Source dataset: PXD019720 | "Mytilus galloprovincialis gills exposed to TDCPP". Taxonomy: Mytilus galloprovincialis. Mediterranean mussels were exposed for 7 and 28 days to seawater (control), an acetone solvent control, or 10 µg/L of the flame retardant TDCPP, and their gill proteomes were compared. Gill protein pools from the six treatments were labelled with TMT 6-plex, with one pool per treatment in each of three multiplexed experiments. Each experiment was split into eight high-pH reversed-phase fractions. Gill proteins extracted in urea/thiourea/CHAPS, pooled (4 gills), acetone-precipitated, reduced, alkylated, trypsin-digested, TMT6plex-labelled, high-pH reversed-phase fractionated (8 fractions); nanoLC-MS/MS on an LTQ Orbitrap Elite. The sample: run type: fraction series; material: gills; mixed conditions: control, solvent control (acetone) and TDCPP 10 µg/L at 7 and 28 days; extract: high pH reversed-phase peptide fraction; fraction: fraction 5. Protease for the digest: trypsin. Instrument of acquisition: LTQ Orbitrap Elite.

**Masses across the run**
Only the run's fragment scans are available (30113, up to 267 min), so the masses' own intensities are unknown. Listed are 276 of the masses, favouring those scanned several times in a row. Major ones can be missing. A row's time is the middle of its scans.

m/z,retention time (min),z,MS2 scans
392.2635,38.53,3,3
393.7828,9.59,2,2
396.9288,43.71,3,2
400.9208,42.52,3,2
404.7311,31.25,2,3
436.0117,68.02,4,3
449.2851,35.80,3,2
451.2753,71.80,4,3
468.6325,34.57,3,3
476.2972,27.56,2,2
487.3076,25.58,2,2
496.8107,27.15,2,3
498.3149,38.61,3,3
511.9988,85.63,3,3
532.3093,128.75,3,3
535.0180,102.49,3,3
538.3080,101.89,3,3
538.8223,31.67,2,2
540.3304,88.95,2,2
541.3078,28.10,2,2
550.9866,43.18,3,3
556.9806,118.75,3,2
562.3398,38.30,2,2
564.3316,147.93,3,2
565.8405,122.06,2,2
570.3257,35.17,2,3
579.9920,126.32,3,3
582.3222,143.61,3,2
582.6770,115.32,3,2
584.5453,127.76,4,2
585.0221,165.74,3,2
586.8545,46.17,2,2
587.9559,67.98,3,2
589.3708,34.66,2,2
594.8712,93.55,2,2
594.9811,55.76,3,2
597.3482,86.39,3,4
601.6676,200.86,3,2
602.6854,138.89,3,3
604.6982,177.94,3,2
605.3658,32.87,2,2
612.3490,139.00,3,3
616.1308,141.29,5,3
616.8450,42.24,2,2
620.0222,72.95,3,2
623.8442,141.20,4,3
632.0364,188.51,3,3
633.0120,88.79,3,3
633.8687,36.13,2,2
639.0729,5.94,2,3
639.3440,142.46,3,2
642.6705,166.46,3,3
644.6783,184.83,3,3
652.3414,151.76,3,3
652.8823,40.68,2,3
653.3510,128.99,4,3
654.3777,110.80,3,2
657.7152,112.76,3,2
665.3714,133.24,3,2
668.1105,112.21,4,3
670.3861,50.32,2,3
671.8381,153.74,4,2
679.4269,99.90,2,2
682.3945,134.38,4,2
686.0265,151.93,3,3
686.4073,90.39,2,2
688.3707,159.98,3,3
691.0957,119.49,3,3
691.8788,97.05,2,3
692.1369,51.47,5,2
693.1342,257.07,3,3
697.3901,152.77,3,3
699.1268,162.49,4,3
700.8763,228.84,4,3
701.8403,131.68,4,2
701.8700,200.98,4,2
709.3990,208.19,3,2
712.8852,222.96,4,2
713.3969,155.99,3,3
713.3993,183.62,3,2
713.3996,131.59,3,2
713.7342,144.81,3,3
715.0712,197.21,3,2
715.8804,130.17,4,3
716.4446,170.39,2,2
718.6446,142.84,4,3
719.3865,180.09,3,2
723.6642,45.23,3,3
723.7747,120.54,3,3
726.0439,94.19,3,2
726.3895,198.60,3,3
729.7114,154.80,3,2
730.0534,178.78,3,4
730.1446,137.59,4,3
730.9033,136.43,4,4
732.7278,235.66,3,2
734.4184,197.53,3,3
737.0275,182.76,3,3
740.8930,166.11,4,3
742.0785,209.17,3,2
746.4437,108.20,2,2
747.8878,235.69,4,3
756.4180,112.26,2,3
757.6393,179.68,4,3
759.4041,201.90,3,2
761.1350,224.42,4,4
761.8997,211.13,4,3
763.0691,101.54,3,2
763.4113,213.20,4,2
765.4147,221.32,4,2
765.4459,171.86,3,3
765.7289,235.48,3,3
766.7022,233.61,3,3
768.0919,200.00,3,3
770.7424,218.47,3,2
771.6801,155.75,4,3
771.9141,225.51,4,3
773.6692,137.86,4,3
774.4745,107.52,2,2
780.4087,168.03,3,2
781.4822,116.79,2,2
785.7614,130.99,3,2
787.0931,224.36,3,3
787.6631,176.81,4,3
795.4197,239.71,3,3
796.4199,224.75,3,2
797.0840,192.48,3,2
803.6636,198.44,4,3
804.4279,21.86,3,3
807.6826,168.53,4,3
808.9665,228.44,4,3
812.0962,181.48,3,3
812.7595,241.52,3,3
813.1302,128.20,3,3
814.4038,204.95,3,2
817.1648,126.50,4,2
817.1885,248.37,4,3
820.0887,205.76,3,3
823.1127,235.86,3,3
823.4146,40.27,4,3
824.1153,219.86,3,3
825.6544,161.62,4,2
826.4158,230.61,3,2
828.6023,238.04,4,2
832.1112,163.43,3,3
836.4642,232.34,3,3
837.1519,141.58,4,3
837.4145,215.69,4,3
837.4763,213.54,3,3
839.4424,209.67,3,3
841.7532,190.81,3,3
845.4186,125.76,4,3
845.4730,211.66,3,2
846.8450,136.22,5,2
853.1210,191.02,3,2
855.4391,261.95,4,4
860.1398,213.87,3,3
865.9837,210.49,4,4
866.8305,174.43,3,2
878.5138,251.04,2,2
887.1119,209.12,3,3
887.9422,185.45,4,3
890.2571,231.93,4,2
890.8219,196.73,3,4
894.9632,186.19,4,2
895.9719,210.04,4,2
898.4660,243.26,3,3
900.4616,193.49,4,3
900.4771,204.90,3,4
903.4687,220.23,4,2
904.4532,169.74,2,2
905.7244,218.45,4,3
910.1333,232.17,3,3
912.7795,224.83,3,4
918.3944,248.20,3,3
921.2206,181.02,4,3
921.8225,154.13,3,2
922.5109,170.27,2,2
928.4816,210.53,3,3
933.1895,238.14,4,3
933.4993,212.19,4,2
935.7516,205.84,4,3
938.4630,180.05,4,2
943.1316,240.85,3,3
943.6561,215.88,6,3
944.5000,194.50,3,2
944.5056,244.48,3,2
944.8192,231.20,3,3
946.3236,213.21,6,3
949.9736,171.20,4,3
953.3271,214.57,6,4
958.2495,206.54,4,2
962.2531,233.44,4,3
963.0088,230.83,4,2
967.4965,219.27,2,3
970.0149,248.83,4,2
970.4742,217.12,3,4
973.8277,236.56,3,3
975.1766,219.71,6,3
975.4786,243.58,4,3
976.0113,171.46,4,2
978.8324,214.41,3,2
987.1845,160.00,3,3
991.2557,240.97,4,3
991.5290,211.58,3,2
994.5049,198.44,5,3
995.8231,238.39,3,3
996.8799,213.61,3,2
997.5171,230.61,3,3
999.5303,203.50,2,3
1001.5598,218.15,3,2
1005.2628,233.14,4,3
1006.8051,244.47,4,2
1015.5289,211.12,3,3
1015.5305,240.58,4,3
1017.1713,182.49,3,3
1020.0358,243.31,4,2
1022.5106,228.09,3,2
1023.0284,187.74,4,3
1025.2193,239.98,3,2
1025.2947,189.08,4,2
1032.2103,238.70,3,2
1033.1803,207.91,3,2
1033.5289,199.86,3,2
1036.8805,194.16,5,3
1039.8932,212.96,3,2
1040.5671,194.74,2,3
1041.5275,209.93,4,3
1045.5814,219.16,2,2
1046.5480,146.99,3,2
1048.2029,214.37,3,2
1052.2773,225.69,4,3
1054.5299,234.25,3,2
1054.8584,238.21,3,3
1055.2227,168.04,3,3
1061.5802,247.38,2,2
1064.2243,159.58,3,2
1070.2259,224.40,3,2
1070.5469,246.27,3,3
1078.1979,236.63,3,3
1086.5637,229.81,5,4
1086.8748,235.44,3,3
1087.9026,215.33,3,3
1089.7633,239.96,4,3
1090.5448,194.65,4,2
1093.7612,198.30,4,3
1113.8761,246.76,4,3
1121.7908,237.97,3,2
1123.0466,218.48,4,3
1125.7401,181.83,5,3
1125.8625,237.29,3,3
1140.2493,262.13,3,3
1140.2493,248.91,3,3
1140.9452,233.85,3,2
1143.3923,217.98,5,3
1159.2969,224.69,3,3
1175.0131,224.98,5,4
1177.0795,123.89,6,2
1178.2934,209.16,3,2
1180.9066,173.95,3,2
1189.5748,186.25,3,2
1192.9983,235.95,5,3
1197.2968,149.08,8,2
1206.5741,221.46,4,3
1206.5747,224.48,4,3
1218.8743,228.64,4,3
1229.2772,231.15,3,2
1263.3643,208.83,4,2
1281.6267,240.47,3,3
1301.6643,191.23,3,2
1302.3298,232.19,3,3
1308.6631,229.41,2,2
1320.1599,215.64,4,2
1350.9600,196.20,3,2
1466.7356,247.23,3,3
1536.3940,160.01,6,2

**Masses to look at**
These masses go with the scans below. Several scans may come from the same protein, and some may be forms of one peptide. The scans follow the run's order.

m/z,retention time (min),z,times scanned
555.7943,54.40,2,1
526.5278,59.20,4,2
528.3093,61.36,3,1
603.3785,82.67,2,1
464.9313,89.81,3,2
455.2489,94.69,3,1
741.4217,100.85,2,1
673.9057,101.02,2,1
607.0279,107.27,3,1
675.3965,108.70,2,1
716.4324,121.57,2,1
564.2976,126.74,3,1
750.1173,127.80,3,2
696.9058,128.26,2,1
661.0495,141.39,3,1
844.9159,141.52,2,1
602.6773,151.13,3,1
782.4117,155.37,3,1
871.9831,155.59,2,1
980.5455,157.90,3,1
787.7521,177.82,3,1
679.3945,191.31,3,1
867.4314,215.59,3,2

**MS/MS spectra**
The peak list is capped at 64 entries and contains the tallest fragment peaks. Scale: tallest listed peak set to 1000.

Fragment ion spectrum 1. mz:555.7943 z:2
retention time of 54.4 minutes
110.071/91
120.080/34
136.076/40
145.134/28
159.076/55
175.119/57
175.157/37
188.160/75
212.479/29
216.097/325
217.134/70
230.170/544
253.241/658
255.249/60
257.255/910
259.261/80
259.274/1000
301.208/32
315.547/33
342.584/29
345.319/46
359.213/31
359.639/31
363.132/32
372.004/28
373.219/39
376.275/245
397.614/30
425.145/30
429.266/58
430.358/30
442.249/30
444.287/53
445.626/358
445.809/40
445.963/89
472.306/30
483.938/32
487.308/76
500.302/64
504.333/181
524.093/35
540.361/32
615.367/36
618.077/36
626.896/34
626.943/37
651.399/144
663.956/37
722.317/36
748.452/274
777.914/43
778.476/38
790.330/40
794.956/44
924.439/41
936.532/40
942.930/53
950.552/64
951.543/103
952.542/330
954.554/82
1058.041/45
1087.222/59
Peaks accounted for:
376.28: y1 +K[TMT6plex]
504.33: y2 +Q
651.40: y3 +F
748.45: y4 +P
159.08: b2 +TG
216.10: b3 +G
363.13: b4 +M[Oxidation]
487.31: y2-NH3
120.08: imm(F)
230.17: whole tag
Peptide candidates: {"TGGM[Oxidation]PFQK[TMT6plex]": "99%"}
Protein: Galectin (A0A0C5Q4G0)

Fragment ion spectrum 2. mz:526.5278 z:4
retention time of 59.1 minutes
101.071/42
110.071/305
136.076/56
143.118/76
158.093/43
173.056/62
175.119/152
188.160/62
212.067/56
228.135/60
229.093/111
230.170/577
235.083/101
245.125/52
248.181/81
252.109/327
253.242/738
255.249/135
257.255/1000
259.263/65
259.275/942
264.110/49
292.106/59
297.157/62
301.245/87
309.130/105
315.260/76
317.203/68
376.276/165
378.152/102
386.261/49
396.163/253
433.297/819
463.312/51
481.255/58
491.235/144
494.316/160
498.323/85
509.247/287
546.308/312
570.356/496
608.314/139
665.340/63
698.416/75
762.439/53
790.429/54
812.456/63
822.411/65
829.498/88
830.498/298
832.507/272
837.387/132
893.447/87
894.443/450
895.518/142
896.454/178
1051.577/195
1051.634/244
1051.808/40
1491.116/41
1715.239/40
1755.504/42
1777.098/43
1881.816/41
Peaks accounted for:
376.28: y1 +K[TMT6plex]
433.30: y2 +G
570.36: y3 +H
698.42: y4 +Q
812.46: y5 +N
252.11: b2 +NH
309.13: b3 +G
396.16: b4 +S
509.25: b5 +L
608.31: b6 +V
665.34: b7 +G
837.39: b9 +DG
235.08: b2-NH3
292.11: b3-NH3
378.15: b4-H2O
491.24: b5-H2O
481.26: a5
101.07: imm(Q)
110.07: imm(H)
230.17: whole tag
Peptide candidates: {"NHGSLVGDGIINNNQHGK[TMT6plex]": "99%"}
Protein: Putative C1q domain containing protein MgC1q9 (MgC1q9, F0V446)

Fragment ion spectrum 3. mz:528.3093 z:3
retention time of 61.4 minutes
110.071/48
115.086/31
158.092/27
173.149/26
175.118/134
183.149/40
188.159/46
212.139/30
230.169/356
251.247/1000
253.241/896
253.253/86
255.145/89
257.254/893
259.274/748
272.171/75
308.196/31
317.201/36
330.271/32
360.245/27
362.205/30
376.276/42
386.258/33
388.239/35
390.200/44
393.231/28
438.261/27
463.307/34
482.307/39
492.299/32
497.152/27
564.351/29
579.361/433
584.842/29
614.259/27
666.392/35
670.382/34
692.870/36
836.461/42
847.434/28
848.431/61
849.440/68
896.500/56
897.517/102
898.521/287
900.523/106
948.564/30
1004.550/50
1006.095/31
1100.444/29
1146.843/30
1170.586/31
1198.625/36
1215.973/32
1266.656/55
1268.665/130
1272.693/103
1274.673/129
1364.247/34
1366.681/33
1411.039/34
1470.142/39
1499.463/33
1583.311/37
Peaks accounted for:
175.12: y1 +R
272.17: y2 +P
482.31: y4 +PI
579.36: y5 +P
836.46: y7 +QE
390.20: b1 +[TMT6plex]-C[Carbamidomethyl]
438.26: b3^2+ +K[TMT6plex]Q
1004.55: b4 +E
158.09: y1-NH3
255.15: y2-NH3
362.21: a1
230.17: whole tag
Peptide candidates: {"[TMT6plex]-C[Carbamidomethyl]K[TMT6plex]QEPPIPR": "90%"}
Protein: Dynein heavy chain, axonemal (MGAL_10B085544, A0A8B6FT09)

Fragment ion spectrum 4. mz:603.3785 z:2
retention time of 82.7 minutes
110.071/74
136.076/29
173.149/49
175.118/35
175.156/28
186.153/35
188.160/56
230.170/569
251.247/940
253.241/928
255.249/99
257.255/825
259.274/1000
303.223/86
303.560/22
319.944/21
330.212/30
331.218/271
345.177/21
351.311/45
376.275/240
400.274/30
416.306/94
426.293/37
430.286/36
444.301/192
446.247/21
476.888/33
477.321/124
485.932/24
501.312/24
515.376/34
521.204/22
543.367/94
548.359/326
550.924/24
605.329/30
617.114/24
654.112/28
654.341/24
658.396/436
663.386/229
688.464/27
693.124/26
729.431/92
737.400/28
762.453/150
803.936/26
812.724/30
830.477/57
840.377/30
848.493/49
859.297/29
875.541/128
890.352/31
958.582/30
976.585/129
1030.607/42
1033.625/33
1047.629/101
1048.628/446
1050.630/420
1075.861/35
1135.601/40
Peaks accounted for:
376.28: y1 +K[TMT6plex]
477.32: y2 +T
548.36: y3 +A
663.39: y4 +D
762.45: y5 +V
875.54: y6 +I
331.22: b1 +[TMT6plex]-T
444.30: b2 +I
543.37: b3 +V
658.40: b4 +D
729.43: b5 +A
830.48: b6 +T
426.29: b2-H2O
303.22: a1
416.31: a2
515.38: a3
230.17: whole tag
Peptide candidates: {"[TMT6plex]-TIVDATK[TMT6plex]": "99%"}
Protein: Dynein heavy chain, axonemal (MGAL_10B085544, A0A8B6FT09)

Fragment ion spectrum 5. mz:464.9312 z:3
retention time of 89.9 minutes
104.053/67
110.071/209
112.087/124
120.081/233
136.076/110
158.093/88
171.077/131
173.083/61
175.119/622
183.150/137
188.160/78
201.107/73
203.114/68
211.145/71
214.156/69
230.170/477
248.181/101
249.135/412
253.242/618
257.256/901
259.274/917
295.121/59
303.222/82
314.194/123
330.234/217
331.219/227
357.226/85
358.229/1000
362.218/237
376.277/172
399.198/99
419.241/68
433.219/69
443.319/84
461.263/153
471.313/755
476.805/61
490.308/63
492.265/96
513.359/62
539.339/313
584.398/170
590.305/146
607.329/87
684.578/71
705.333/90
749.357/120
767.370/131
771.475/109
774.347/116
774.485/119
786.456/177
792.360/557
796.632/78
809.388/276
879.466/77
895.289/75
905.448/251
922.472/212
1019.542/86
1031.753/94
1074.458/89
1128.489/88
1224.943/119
Peaks accounted for:
175.12: y1 +R
331.22: y2 +R
607.33: y4 +EF
809.39: y6 +SD
922.47: y7 +L
358.23: b1 +[TMT6plex]-Q
471.31: b2 +L
584.40: b3 +L
786.46: b5 +SD
158.09: y1-NH3
314.19: y2-NH3
461.26: y3-NH3
590.31: y4-NH3
705.33: y5-NH3
792.36: y6-NH3
905.45: y7-NH3
330.23: a1
443.32: a2
433.22: internal-EFR
112.09: imm(R-NH3)
120.08: imm(F)
230.17: whole tag
Peptide candidates: {"[TMT6plex]-QLLSDEFRR": "99%"}
Protein: Laminin, beta 1 (MGAL_10B068290, A0A8B6D042)

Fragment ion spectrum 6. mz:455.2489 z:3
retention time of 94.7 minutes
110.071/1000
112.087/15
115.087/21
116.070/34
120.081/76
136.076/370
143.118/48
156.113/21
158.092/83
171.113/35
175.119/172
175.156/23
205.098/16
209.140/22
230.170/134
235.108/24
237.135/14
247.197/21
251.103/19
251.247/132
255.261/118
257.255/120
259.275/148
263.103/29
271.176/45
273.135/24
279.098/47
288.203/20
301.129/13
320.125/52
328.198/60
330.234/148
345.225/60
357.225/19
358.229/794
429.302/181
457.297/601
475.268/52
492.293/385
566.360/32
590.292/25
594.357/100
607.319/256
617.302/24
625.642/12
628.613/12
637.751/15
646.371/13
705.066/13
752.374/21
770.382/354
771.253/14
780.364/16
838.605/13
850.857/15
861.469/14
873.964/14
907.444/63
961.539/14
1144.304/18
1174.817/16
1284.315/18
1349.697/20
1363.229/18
Peaks accounted for:
175.12: y1 +R
288.20: y2 +L
345.23: y3 +G
492.29: y4 +F
607.32: y5 +D
770.38: y6 +Y
907.44: y7 +H
358.23: b1 +[TMT6plex]-Q
457.30: b2 +V
594.36: b3 +H
158.09: y1-NH3
271.18: y2-NH3
328.20: y3-NH3
475.27: y4-NH3
590.29: y5-NH3
752.37: y6-H2O
330.23: a1
429.30: a2
566.36: a3
143.12: internal-GL-CO
171.11: internal-GL
205.10: internal-FG
209.14: internal-VH-CO
235.11: internal-DF-CO
237.14: internal-VH
251.10: internal-YD-CO
263.10: internal-DF
273.14: internal-HY-CO
279.10: internal-YD
301.13: internal-HY
320.13: internal-DFG
110.07: imm(H)
112.09: imm(R-NH3)
120.08: imm(F)
136.08: imm(Y)
230.17: whole tag
Peptide candidates: {"[TMT6plex]-QVHYDFGLR": "99%"}
Protein: Dynein heavy chain, axonemal (MGAL_10B085544, A0A8B6FT09)

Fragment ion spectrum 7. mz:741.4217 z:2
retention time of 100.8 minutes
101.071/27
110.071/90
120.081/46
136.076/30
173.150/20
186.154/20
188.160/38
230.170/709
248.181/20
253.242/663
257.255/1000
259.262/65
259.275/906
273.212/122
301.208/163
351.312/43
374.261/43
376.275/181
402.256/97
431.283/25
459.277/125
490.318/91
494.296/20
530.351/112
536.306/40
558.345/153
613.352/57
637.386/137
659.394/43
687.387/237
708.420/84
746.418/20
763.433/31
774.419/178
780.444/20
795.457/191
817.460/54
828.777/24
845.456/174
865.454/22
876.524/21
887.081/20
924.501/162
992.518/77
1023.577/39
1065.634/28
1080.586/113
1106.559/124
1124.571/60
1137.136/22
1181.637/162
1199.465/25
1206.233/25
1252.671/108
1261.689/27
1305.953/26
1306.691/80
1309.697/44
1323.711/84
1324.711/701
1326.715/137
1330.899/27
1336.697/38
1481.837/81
Peaks accounted for:
376.28: y1 +K[TMT6plex]
490.32: y2 +N
637.39: y3 +F
708.42: y4 +A
795.46: y5 +S
924.50: y6 +E
1080.59: y8 +GV
1181.64: y9 +T
301.21: b1 +[TMT6plex]-A
402.26: b2 +T
459.28: b3 +G
558.35: b4 +V
687.39: b5 +E
774.42: b6 +S
845.46: b7 +A
992.52: b8 +F
1106.56: b9 +N
273.21: a1
374.26: a2
431.28: a3
530.35: a4
659.39: a5
817.46: a7
1481.84: precursor
120.08: imm(F)
230.17: whole tag
Peptide candidates: {"[TMT6plex]-ATGVESAFNK[TMT6plex]": "99%"}
Protein: Laminin, beta 1 (MGAL_10B068290, A0A8B6D042)

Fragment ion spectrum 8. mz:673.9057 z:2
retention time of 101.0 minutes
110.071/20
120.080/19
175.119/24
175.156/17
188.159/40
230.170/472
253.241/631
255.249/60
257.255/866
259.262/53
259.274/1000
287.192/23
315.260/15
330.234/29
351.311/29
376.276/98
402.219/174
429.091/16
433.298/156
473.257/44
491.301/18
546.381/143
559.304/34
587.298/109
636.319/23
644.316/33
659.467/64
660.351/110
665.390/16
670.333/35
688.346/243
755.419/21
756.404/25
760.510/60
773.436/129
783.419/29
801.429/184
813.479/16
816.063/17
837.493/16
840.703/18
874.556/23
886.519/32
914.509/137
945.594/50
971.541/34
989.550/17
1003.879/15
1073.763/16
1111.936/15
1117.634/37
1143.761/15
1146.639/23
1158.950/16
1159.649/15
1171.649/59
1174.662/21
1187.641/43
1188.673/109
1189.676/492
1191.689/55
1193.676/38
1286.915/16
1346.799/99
Peaks accounted for:
376.28: y1 +K[TMT6plex]
433.30: y2 +G
546.38: y3 +L
659.47: y4 +I
330.23: y4^2+
760.51: y5 +T
874.56: y6 +N
945.59: y7 +A
287.19: b1 +[TMT6plex]-G
402.22: b2 +D
473.26: b3 +A
587.30: b4 +N
688.35: b5 +T
801.43: b6 +I
914.51: b7 +L
971.54: b8 +G
670.33: b5-H2O
783.42: b6-H2O
559.30: a4
660.35: a5
773.44: a6
886.52: a7
665.39: precursor-NH3^2+
1346.80: precursor
230.17: whole tag
Peptide candidates: {"[TMT6plex]-GDANTILGK[TMT6plex]": "99%"}
Protein: Laminin, beta 1 (MGAL_10B068290, A0A8B6D042)

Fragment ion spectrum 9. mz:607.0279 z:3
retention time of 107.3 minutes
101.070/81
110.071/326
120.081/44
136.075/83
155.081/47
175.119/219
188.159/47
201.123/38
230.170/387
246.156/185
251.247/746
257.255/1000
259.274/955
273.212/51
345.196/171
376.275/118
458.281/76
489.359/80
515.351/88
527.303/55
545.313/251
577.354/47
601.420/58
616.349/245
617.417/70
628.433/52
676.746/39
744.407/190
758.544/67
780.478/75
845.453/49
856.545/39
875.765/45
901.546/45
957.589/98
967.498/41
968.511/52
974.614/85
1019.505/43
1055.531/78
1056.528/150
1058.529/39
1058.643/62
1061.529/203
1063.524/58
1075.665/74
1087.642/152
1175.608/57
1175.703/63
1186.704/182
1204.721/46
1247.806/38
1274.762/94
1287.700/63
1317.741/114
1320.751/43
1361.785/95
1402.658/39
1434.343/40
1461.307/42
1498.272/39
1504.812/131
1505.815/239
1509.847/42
Peaks accounted for:
175.12: y1 +R
758.54: y4 +LIK[TMT6plex]
974.61: y6 +TD
1075.67: y7 +T
1274.76: y9 +AQ
1361.79: y10 +S
345.20: b1 +[TMT6plex]-D
458.28: b2 +L
545.31: b3 +S
616.35: b4 +A
744.41: b5 +Q
845.45: b6 +T
1061.53: b8 +TD
1287.70: b10 +LI
515.35: y2-NH3
628.43: y3-NH3
856.55: y5-NH3
957.59: y6-NH3
1058.64: y7-NH3
1186.70: y8-NH3
527.30: b3-H2O
101.07: imm(Q)
230.17: whole tag
Peptide candidates: {"[TMT6plex]-DLSAQTTDLIK[TMT6plex]R": "99%"}
Protein: Laminin, beta 1 (MGAL_10B068290, A0A8B6D042)

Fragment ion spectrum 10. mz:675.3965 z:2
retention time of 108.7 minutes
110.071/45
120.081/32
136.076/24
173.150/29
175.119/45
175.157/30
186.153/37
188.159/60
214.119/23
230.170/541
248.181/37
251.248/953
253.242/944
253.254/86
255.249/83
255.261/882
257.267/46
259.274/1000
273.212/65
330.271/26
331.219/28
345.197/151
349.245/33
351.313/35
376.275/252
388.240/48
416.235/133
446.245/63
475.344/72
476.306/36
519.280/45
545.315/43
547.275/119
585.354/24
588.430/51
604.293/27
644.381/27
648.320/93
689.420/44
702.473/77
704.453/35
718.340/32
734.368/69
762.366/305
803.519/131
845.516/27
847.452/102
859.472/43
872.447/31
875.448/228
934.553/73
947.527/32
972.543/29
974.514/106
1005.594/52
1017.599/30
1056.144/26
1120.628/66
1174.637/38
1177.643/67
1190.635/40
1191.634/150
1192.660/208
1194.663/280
Peaks accounted for:
376.28: y1 +K[TMT6plex]
475.34: y2 +V
588.43: y3 +L
702.47: y4 +N
803.52: y5 +T
934.55: y6 +M
1005.59: y7 +A
345.20: b1 +[TMT6plex]-D
416.24: b2 +A
547.28: b3 +M
648.32: b4 +T
762.37: b5 +N
875.45: b6 +L
974.51: b7 +V
388.24: a2
519.28: a3
734.37: a5
847.45: a6
230.17: whole tag
Peptide candidates: {"[TMT6plex]-DAMTNLVK[TMT6plex]": "99%"}
Protein: Dynein heavy chain, axonemal (MGAL_10B085544, A0A8B6FT09)
Further peaks fit a co-eluting peptide: [TMT6plex]-TDVVSQLK[TMT6plex] (2+), giving b2 446.25, b3 545.32, b4 644.38, y4 704.45, b6 859.47

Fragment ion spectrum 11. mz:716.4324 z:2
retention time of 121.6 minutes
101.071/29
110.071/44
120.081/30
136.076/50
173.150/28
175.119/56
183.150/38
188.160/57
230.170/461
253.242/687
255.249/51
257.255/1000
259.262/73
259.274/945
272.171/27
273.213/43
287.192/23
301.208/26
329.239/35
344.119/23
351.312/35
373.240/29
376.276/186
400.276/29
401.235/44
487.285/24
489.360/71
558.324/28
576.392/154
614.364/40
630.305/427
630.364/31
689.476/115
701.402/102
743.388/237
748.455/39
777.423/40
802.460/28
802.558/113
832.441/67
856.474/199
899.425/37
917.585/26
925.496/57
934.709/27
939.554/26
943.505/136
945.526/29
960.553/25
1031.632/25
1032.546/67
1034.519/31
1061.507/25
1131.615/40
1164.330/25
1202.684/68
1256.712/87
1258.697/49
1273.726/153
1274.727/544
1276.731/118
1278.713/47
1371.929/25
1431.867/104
Peaks accounted for:
376.28: y1 +K[TMT6plex]
489.36: y2 +L
576.39: y3 +S
689.48: y4 +L
802.56: y5 +I
917.59: y6 +D
1031.63: y7 +N
287.19: b1 +[TMT6plex]-G
401.24: b2 +N
630.31: b4 +ND
743.39: b5 +I
856.47: b6 +L
943.51: b7 +S
925.50: b7-H2O
373.24: a2
487.29: a3
1431.87: precursor
344.12: internal-NND
230.17: whole tag
Peptide candidates: {"[TMT6plex]-GNNDILSLK[TMT6plex]": "99%"}
Protein: Laminin, beta 1 (MGAL_10B068290, A0A8B6D042)
Further peaks fit a co-eluting peptide: [TMT6plex]-AVTEAMLIQAR (2+), giving y1 175.12, b2 400.28, b4 630.36, b5 701.40, y7 802.46, b6 832.44, b7 945.53, y9 1032.55, y10 1131.62

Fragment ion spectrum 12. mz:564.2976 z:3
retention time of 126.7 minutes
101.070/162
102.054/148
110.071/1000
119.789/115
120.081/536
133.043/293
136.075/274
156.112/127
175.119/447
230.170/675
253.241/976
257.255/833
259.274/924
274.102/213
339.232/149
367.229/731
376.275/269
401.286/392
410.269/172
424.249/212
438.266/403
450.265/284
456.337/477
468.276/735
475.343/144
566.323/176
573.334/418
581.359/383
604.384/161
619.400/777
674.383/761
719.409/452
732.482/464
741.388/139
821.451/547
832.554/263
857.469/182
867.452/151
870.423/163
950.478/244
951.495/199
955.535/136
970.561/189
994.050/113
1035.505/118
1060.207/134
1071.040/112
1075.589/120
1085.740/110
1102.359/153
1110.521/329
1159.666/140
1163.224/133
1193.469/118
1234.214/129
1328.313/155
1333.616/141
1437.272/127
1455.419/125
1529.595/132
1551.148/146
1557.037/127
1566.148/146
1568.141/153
Peaks accounted for:
175.12: y1 +R
401.29: y3 +IL
573.33: y5 +GD
674.38: y6 +T
821.45: y7 +F
1110.52: y9 +C[Carbamidomethyl]E
367.23: b1 +[TMT6plex]-H
468.28: b2 +T
581.36: b3 +L
741.39: b4 +C[Carbamidomethyl]
450.27: b2-H2O
339.23: a1
274.10: internal-TGD
102.05: imm(E)
110.07: imm(H)
120.08: imm(F)
133.04: imm(C(cam))
230.17: whole tag
Peptide candidates: {"[TMT6plex]-HTLC[Carbamidomethyl]EFTGDILR": "99%"}
Protein: Vacuolar proton pump subunit B (MGAL_10B038217, A0A8B6E240)
Further peaks fit a co-eluting peptide: [TMT6plex]-IIYIVHDEVK[TMT6plex] (3+), giving y1 376.28, b2 456.34, y2 475.34, y3 604.38, b3 619.40, y4 719.41, b4 732.48, y6 955.54

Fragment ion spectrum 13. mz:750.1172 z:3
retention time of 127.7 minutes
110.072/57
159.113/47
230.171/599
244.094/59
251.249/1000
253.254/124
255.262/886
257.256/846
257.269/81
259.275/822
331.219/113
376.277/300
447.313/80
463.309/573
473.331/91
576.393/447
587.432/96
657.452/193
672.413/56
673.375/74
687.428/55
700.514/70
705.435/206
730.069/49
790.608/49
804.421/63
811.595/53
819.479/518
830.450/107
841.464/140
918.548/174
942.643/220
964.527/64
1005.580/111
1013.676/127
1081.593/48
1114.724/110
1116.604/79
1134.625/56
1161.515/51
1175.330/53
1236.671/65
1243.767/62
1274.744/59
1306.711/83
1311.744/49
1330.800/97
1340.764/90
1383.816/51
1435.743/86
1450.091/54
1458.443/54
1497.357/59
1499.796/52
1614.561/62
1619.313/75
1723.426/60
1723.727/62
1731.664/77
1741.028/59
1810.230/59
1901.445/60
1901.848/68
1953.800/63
Peaks accounted for:
376.28: y1 +K[TMT6plex]
463.31: y2 +S
576.39: y3 +L
705.44: y4 +E
819.48: y5 +N
918.55: y6 +V
1005.58: y7 +S
1134.63: y8 +E
1306.71: y10 +AT
1435.74: y11 +E
587.43: b1 +[TMT6plex]-K[TMT6plex]
700.51: b2 +L
942.64: b4 +IE
1013.68: b5 +A
1114.72: b6 +T
1243.77: b7 +E
1330.80: b8 +S
687.43: y4-H2O
1116.60: y8-H2O
230.17: whole tag
Peptide candidates: {"[TMT6plex]-K[TMT6plex]LIEATESVNELSK[TMT6plex]": "99%"}
Protein: Dynein heavy chain, axonemal (MGAL_10B085544, A0A8B6FT09)

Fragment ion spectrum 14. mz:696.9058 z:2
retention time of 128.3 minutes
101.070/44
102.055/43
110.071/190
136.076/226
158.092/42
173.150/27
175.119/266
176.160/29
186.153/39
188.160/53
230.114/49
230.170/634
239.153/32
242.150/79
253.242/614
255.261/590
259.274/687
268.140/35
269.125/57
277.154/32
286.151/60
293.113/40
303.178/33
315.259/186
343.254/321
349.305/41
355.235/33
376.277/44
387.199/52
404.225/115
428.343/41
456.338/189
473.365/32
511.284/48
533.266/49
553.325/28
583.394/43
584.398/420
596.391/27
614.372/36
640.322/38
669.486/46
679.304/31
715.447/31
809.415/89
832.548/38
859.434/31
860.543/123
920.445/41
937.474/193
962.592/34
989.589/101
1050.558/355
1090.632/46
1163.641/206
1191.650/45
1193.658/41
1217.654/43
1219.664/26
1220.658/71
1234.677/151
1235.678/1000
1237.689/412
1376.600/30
Peaks accounted for:
175.12: y1 +R
303.18: y2 +Q
404.23: y3 +T
533.27: y4 +E
809.42: y6 +LY
937.47: y7 +Q
1050.56: y8 +I
343.25: b1 +[TMT6plex]-L
456.34: b2 +I
584.40: b3 +Q
860.54: b5 +LY
989.59: b6 +E
1090.63: b7 +T
158.09: y1-NH3
286.15: y2-NH3
387.20: y3-NH3
679.30: y5-NH3
920.45: y7-NH3
315.26: a1
428.34: a2
832.55: a5
355.24: internal-IQL
101.07: imm(Q)
102.06: imm(E)
136.08: imm(Y)
230.17: whole tag
Peptide candidates: {"[TMT6plex]-LIQLYETQR": "99%"}
Protein: Dynein heavy chain, axonemal (MGAL_10B085544, A0A8B6FT09)

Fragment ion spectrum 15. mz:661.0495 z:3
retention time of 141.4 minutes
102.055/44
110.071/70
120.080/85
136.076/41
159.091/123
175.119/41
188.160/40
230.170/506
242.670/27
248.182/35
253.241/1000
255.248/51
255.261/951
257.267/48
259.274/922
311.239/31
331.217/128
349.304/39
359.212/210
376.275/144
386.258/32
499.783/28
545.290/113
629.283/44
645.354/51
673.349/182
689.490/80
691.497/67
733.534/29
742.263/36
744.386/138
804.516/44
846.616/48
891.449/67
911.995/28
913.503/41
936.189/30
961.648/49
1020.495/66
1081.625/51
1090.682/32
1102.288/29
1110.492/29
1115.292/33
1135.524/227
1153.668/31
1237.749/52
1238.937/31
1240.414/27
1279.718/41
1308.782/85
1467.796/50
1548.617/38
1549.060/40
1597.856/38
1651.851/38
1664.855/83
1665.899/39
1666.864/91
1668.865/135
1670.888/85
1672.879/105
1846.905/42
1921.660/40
Peaks accounted for:
376.28: y1 +K[TMT6plex]
733.53: y2 +K[TMT6plex]
846.62: y3 +L
961.65: y4 +D
1090.68: y5 +E
1237.75: y6 +F
1308.78: y7 +A
359.21: b1 +[TMT6plex]-E
545.29: b2 +W
673.35: b3 +Q
744.39: b4 +A
891.45: b5 +F
1020.50: b6 +E
1135.52: b7 +D
331.22: a1
645.35: a3
102.06: imm(E)
120.08: imm(F)
159.09: imm(W)
230.17: whole tag
Peptide candidates: {"[TMT6plex]-EWQAFEDLK[TMT6plex]K[TMT6plex]": "99%"}
Protein: Dynein heavy chain, axonemal (MGAL_10B085544, A0A8B6FT09)

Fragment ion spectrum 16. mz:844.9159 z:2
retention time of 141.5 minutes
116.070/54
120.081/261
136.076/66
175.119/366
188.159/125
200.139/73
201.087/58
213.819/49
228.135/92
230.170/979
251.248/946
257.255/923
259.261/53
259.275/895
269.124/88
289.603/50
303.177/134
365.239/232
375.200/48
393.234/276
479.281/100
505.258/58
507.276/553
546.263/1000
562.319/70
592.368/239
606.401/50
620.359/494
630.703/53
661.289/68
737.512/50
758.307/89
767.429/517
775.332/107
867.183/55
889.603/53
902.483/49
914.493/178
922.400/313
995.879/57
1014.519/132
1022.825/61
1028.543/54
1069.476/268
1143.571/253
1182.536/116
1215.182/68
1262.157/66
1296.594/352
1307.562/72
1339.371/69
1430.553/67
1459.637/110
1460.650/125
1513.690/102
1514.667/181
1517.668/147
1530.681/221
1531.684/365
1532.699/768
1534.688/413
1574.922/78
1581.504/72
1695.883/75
Peaks accounted for:
175.12: y1 +R
375.20: y3 +AE
546.26: y5 +GN
661.29: y6 +D
775.33: y7 +N
922.40: y8 +F
1069.48: y9 +F
1296.59: y11 +NI
393.23: b1 +[TMT6plex]-Y
507.28: b2 +N
620.36: b3 +I
767.43: b4 +F
914.49: b5 +F
1028.54: b6 +N
1143.57: b7 +D
758.31: y7-NH3
365.24: a1
479.28: a2
592.37: a3
200.14: internal-NI-CO
201.09: internal-AE
228.14: internal-NI
120.08: imm(F)
136.08: imm(Y)
230.17: whole tag
Peptide candidates: {"[TMT6plex]-YNIFFNDGNAER": "99%"}
Protein: Dynein heavy chain, axonemal (MGAL_10B085544, A0A8B6FT09)

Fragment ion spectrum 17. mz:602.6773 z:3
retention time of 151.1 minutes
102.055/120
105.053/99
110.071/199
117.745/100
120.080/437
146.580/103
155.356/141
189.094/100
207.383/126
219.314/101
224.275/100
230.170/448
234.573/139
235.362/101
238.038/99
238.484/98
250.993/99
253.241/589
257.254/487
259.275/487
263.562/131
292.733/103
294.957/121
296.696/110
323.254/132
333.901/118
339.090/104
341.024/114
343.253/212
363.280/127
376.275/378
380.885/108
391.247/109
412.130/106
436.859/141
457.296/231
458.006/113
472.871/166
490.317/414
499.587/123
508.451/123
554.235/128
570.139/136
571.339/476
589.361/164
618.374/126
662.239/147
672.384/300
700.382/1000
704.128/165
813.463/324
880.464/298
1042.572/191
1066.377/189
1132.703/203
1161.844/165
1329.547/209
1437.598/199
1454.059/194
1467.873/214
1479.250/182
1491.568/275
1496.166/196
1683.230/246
Peaks accounted for:
376.28: y1 +K[TMT6plex]
490.32: y2 +N
618.37: y3 +Q
880.46: y5 +DF
343.25: b1 +[TMT6plex]-I
457.30: b2 +N
571.34: b3 +N
700.38: b4 +E
813.46: b5 +L
672.38: a4
102.06: imm(E)
120.08: imm(F)
230.17: whole tag
Peptide candidates: {"[TMT6plex]-INNELLDFQNK[TMT6plex]": "99%"}
Protein: Dynein heavy chain, axonemal (MGAL_10B085544, A0A8B6FT09)

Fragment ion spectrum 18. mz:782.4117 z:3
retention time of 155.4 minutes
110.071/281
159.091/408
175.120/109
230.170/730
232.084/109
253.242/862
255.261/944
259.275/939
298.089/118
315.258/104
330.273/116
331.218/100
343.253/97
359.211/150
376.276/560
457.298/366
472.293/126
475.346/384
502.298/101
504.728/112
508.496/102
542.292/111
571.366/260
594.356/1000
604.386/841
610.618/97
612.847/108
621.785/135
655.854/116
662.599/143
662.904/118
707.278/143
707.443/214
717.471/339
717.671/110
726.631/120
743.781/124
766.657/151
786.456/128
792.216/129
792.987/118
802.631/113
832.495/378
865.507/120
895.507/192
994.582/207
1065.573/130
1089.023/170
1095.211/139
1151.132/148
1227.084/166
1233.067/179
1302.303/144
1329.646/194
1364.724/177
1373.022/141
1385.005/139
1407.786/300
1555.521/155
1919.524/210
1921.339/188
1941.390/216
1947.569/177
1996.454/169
Peaks accounted for:
376.28: y1 +K[TMT6plex]
475.35: y2 +V
604.39: y3 +E
717.47: y4 +I
832.50: y5 +D
343.25: b1 +[TMT6plex]-L
457.30: b2 +N
594.36: b3 +H
707.44: b4 +L
865.51: b6 +GT
542.29: b8^2+ +SM
1065.57: b8-H2O
315.26: a1
110.07: imm(H)
159.09: imm(W)
230.17: whole tag
Peptide candidates: {"[TMT6plex]-LNHLGTSMDEWDIEVK[TMT6plex]": "99%"}
Protein: Uncharacterized protein (MGAL_10B029697, A0A8B6GZK4)

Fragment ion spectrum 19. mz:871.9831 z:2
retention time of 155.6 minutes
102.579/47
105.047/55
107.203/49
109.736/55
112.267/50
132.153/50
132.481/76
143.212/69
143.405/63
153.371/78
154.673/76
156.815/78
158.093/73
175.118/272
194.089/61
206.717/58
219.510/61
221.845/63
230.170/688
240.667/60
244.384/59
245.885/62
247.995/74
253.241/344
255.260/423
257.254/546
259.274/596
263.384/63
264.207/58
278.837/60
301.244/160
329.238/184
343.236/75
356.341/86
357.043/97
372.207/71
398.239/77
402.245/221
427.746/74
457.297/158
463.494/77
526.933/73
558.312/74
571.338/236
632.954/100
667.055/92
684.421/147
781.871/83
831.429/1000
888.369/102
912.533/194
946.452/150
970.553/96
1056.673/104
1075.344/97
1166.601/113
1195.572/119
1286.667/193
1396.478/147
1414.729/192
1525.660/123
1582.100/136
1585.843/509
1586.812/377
Peaks accounted for:
175.12: y1 +R
402.25: y3 +QV
831.43: y8
946.45: y9 +D
1286.67: y12 +NLL
1414.73: y13 +Q
329.24: b1 +[TMT6plex]-V
457.30: b2 +Q
571.34: b3 +N
684.42: b4 +L
912.53: b6 +LD
158.09: y1-NH3
301.24: a1
230.17: whole tag
Peptide candidates: {"[TMT6plex]-VQNLLDGLGSDQVR": "99%"}
Protein: Caprin-1 (MGAL_10B085998, A0A8B6D5B7)

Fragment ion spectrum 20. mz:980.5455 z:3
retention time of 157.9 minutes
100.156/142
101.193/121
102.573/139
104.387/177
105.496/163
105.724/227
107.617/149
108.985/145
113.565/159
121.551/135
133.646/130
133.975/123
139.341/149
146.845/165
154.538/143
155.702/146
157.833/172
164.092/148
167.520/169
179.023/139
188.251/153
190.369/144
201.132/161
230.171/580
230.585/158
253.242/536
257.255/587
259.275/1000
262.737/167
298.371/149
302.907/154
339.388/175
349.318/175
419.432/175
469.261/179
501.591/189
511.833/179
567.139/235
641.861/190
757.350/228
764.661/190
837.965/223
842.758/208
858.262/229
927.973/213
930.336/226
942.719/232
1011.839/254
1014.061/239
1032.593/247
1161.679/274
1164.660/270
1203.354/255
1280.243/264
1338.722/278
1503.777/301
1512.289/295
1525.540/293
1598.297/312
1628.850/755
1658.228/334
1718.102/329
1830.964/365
Peaks accounted for: -
Peptide candidates: no peptide assigned

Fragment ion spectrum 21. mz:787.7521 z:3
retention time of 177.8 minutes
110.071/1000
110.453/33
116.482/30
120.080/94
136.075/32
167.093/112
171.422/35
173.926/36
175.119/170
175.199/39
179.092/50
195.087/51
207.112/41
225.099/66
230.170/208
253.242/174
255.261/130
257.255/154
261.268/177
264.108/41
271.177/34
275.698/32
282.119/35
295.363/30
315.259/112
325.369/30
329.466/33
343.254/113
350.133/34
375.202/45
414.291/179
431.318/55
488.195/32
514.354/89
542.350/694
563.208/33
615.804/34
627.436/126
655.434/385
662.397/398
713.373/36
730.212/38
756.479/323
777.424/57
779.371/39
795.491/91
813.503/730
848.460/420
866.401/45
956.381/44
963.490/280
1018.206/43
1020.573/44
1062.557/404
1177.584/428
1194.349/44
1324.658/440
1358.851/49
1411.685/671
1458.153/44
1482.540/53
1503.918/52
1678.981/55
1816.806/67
Peaks accounted for:
175.12: y1 +R
662.40: y5
777.42: y6 +D
848.46: y7 +A
963.49: y8 +D
1062.56: y9 +V
1177.58: y10 +D
1324.66: y11 +F
1411.69: y12 +S
343.25: b1 +[TMT6plex]-I
414.29: b2 +A
542.35: b3 +Q
655.43: b4 +I
756.48: b5 +T
813.50: b6 +G
271.18: y2-NH3
795.49: b6-H2O
1020.57: b8-NH3
315.26: a1
514.35: a3
627.44: a4
167.09: internal-GH-CO
195.09: internal-GH
225.10: internal-HS
264.11: internal-GHS-H2O
282.12: internal-GHS
350.13: internal-SFD
375.20: internal-NFL
110.07: imm(H)
120.08: imm(F)
230.17: whole tag
Peptide candidates: {"[TMT6plex]-IAQITGHSFDVDADNFLLR": "99%"}
Protein: Dynein heavy chain, axonemal (MGAL_10B085544, A0A8B6FT09)

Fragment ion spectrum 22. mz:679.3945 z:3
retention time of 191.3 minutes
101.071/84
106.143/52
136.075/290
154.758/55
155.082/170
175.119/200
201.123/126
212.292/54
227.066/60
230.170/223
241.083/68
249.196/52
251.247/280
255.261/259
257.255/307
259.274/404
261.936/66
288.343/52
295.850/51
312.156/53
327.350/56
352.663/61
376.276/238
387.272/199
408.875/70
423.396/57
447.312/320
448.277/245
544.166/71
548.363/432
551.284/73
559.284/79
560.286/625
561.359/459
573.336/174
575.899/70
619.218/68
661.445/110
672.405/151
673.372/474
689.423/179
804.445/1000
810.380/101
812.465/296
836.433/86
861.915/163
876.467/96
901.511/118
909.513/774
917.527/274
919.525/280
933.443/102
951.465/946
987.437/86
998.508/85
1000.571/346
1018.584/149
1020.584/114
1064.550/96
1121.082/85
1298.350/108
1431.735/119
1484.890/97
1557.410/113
Peaks accounted for:
376.28: y1 +K[TMT6plex]
447.31: y2 +A
548.36: y3 +T
661.45: y4 +L
919.53: y6 +EE
448.28: b2 +[TMT6plex]-FA
561.36: b3 +I
689.42: b4 +Q
804.45: b5 +D
917.53: b6 +I
1018.58: b7 +T
901.51: y6-H2O
1000.57: b7-H2O
101.07: imm(Q)
230.17: whole tag
Peptide candidates: {"[TMT6plex]-FAIQDITVEELTAK[TMT6plex]": "99%"}
Protein: Calponin-homology (CH) domain-containing protein (MGAL_10B042695, A0A8B6EA34)

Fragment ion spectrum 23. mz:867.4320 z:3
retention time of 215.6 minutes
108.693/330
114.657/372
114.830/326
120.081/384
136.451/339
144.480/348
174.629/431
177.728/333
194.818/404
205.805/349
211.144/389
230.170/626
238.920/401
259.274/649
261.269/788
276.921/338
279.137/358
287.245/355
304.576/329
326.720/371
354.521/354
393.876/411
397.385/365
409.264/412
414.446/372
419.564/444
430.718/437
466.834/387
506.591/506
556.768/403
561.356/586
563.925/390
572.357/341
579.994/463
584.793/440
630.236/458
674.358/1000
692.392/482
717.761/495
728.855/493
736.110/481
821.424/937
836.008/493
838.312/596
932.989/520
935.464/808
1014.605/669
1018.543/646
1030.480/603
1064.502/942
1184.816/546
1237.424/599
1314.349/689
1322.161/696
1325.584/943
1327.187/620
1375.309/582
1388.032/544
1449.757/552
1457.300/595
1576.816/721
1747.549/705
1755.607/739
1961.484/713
Peaks accounted for:
561.36: y3 +ANK[TMT6plex]
692.39: y4 +M
674.36: b4
821.42: b5 +F
935.46: b6 +N
1064.50: b7 +E
1325.58: b9 +TC[Carbamidomethyl]
120.08: imm(F)
230.17: whole tag
Peptide candidates: {"[TMT6plex]-TIDDFNETC[Carbamidomethyl]PLLEMMANK[TMT6plex]": "90%"}
Protein: Dynein heavy chain, axonemal (MGAL_10B085544, A0A8B6FT09)

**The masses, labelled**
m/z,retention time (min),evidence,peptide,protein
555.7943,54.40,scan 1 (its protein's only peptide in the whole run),TGGM[Oxidation]PFQK[TMT6plex],Galectin (A0A0C5Q4G0) (rests on one peptide)
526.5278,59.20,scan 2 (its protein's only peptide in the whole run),NHGSLVGDGIINNNQHGK[TMT6plex],MgC1q9 (rests on one peptide)
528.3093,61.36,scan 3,[TMT6plex]-C[Carbamidomethyl]K[TMT6plex]QEPPIPR,"Dynein heavy chain, axonemal (A0A8B6FT09)"
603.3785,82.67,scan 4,[TMT6plex]-TIVDATK[TMT6plex],"Dynein heavy chain, axonemal (A0A8B6FT09)"
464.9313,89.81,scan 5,[TMT6plex]-QLLSDEFRR,"Laminin, beta 1 (A0A8B6D042)"
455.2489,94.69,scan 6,[TMT6plex]-QVHYDFGLR,"Dynein heavy chain, axonemal (A0A8B6FT09)"
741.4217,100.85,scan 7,[TMT6plex]-ATGVESAFNK[TMT6plex],"Laminin, beta 1 (A0A8B6D042)"
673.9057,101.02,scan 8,[TMT6plex]-GDANTILGK[TMT6plex],"Laminin, beta 1 (A0A8B6D042)"
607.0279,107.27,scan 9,[TMT6plex]-DLSAQTTDLIK[TMT6plex]R,"Laminin, beta 1 (A0A8B6D042)"
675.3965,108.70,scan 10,[TMT6plex]-DAMTNLVK[TMT6plex],"Dynein heavy chain, axonemal (A0A8B6FT09)"
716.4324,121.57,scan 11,[TMT6plex]-GNNDILSLK[TMT6plex],"Laminin, beta 1 (A0A8B6D042)"
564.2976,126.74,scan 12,[TMT6plex]-HTLC[Carbamidomethyl]EFTGDILR,Vacuolar proton pump subunit B (A0A8B6E240)
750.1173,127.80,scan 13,[TMT6plex]-K[TMT6plex]LIEATESVNELSK[TMT6plex],"Dynein heavy chain, axonemal (A0A8B6FT09)"
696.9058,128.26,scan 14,[TMT6plex]-LIQLYETQR,"Dynein heavy chain, axonemal (A0A8B6FT09)"
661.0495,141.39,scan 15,[TMT6plex]-EWQAFEDLK[TMT6plex]K[TMT6plex],"Dynein heavy chain, axonemal (A0A8B6FT09)"
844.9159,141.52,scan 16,[TMT6plex]-YNIFFNDGNAER,"Dynein heavy chain, axonemal (A0A8B6FT09)"
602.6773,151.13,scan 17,[TMT6plex]-INNELLDFQNK[TMT6plex],"Dynein heavy chain, axonemal (A0A8B6FT09)"
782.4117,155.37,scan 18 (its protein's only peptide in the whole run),[TMT6plex]-LNHLGTSMDEWDIEVK[TMT6plex],Uncharacterized protein (A0A8B6GZK4) (rests on one peptide)
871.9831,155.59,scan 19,[TMT6plex]-VQNLLDGLGSDQVR,Caprin-1 (A0A8B6D5B7)
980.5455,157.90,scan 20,not assigned,-
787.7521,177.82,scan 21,[TMT6plex]-IAQITGHSFDVDADNFLLR,"Dynein heavy chain, axonemal (A0A8B6FT09)"
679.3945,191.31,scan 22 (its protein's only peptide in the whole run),[TMT6plex]-FAIQDITVEELTAK[TMT6plex],Calponin-homology (CH) domain-containing protein (A0A8B6EA34) (rests on one peptide)
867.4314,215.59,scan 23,[TMT6plex]-TIDDFNETC[Carbamidomethyl]PLLEMMANK[TMT6plex],"Dynein heavy chain, axonemal (A0A8B6FT09)"

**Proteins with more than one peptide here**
- Scans 3, 4, 6, 10, 13, 14, 15, 16, 17, 21 and 23: 11 peptides of Dynein heavy chain, axonemal (MGAL_10B085544, A0A8B6FT09). These scans cover residues 572-578, 669-677, 1294-1305, 1449-1459, 1469-1496, 1506-1524, 2161-2169, 2258-2266, 2942-2949 and 3218-3231 of its 4635 residues.
- Scans 5, 7, 8, 9 and 11: 5 peptides of Laminin, beta 1 (MGAL_10B068290, A0A8B6D042). These scans cover residues 1175-1186, 1192-1201, 1239-1247, 1265-1273 and 1558-1566 of its 1761 residues.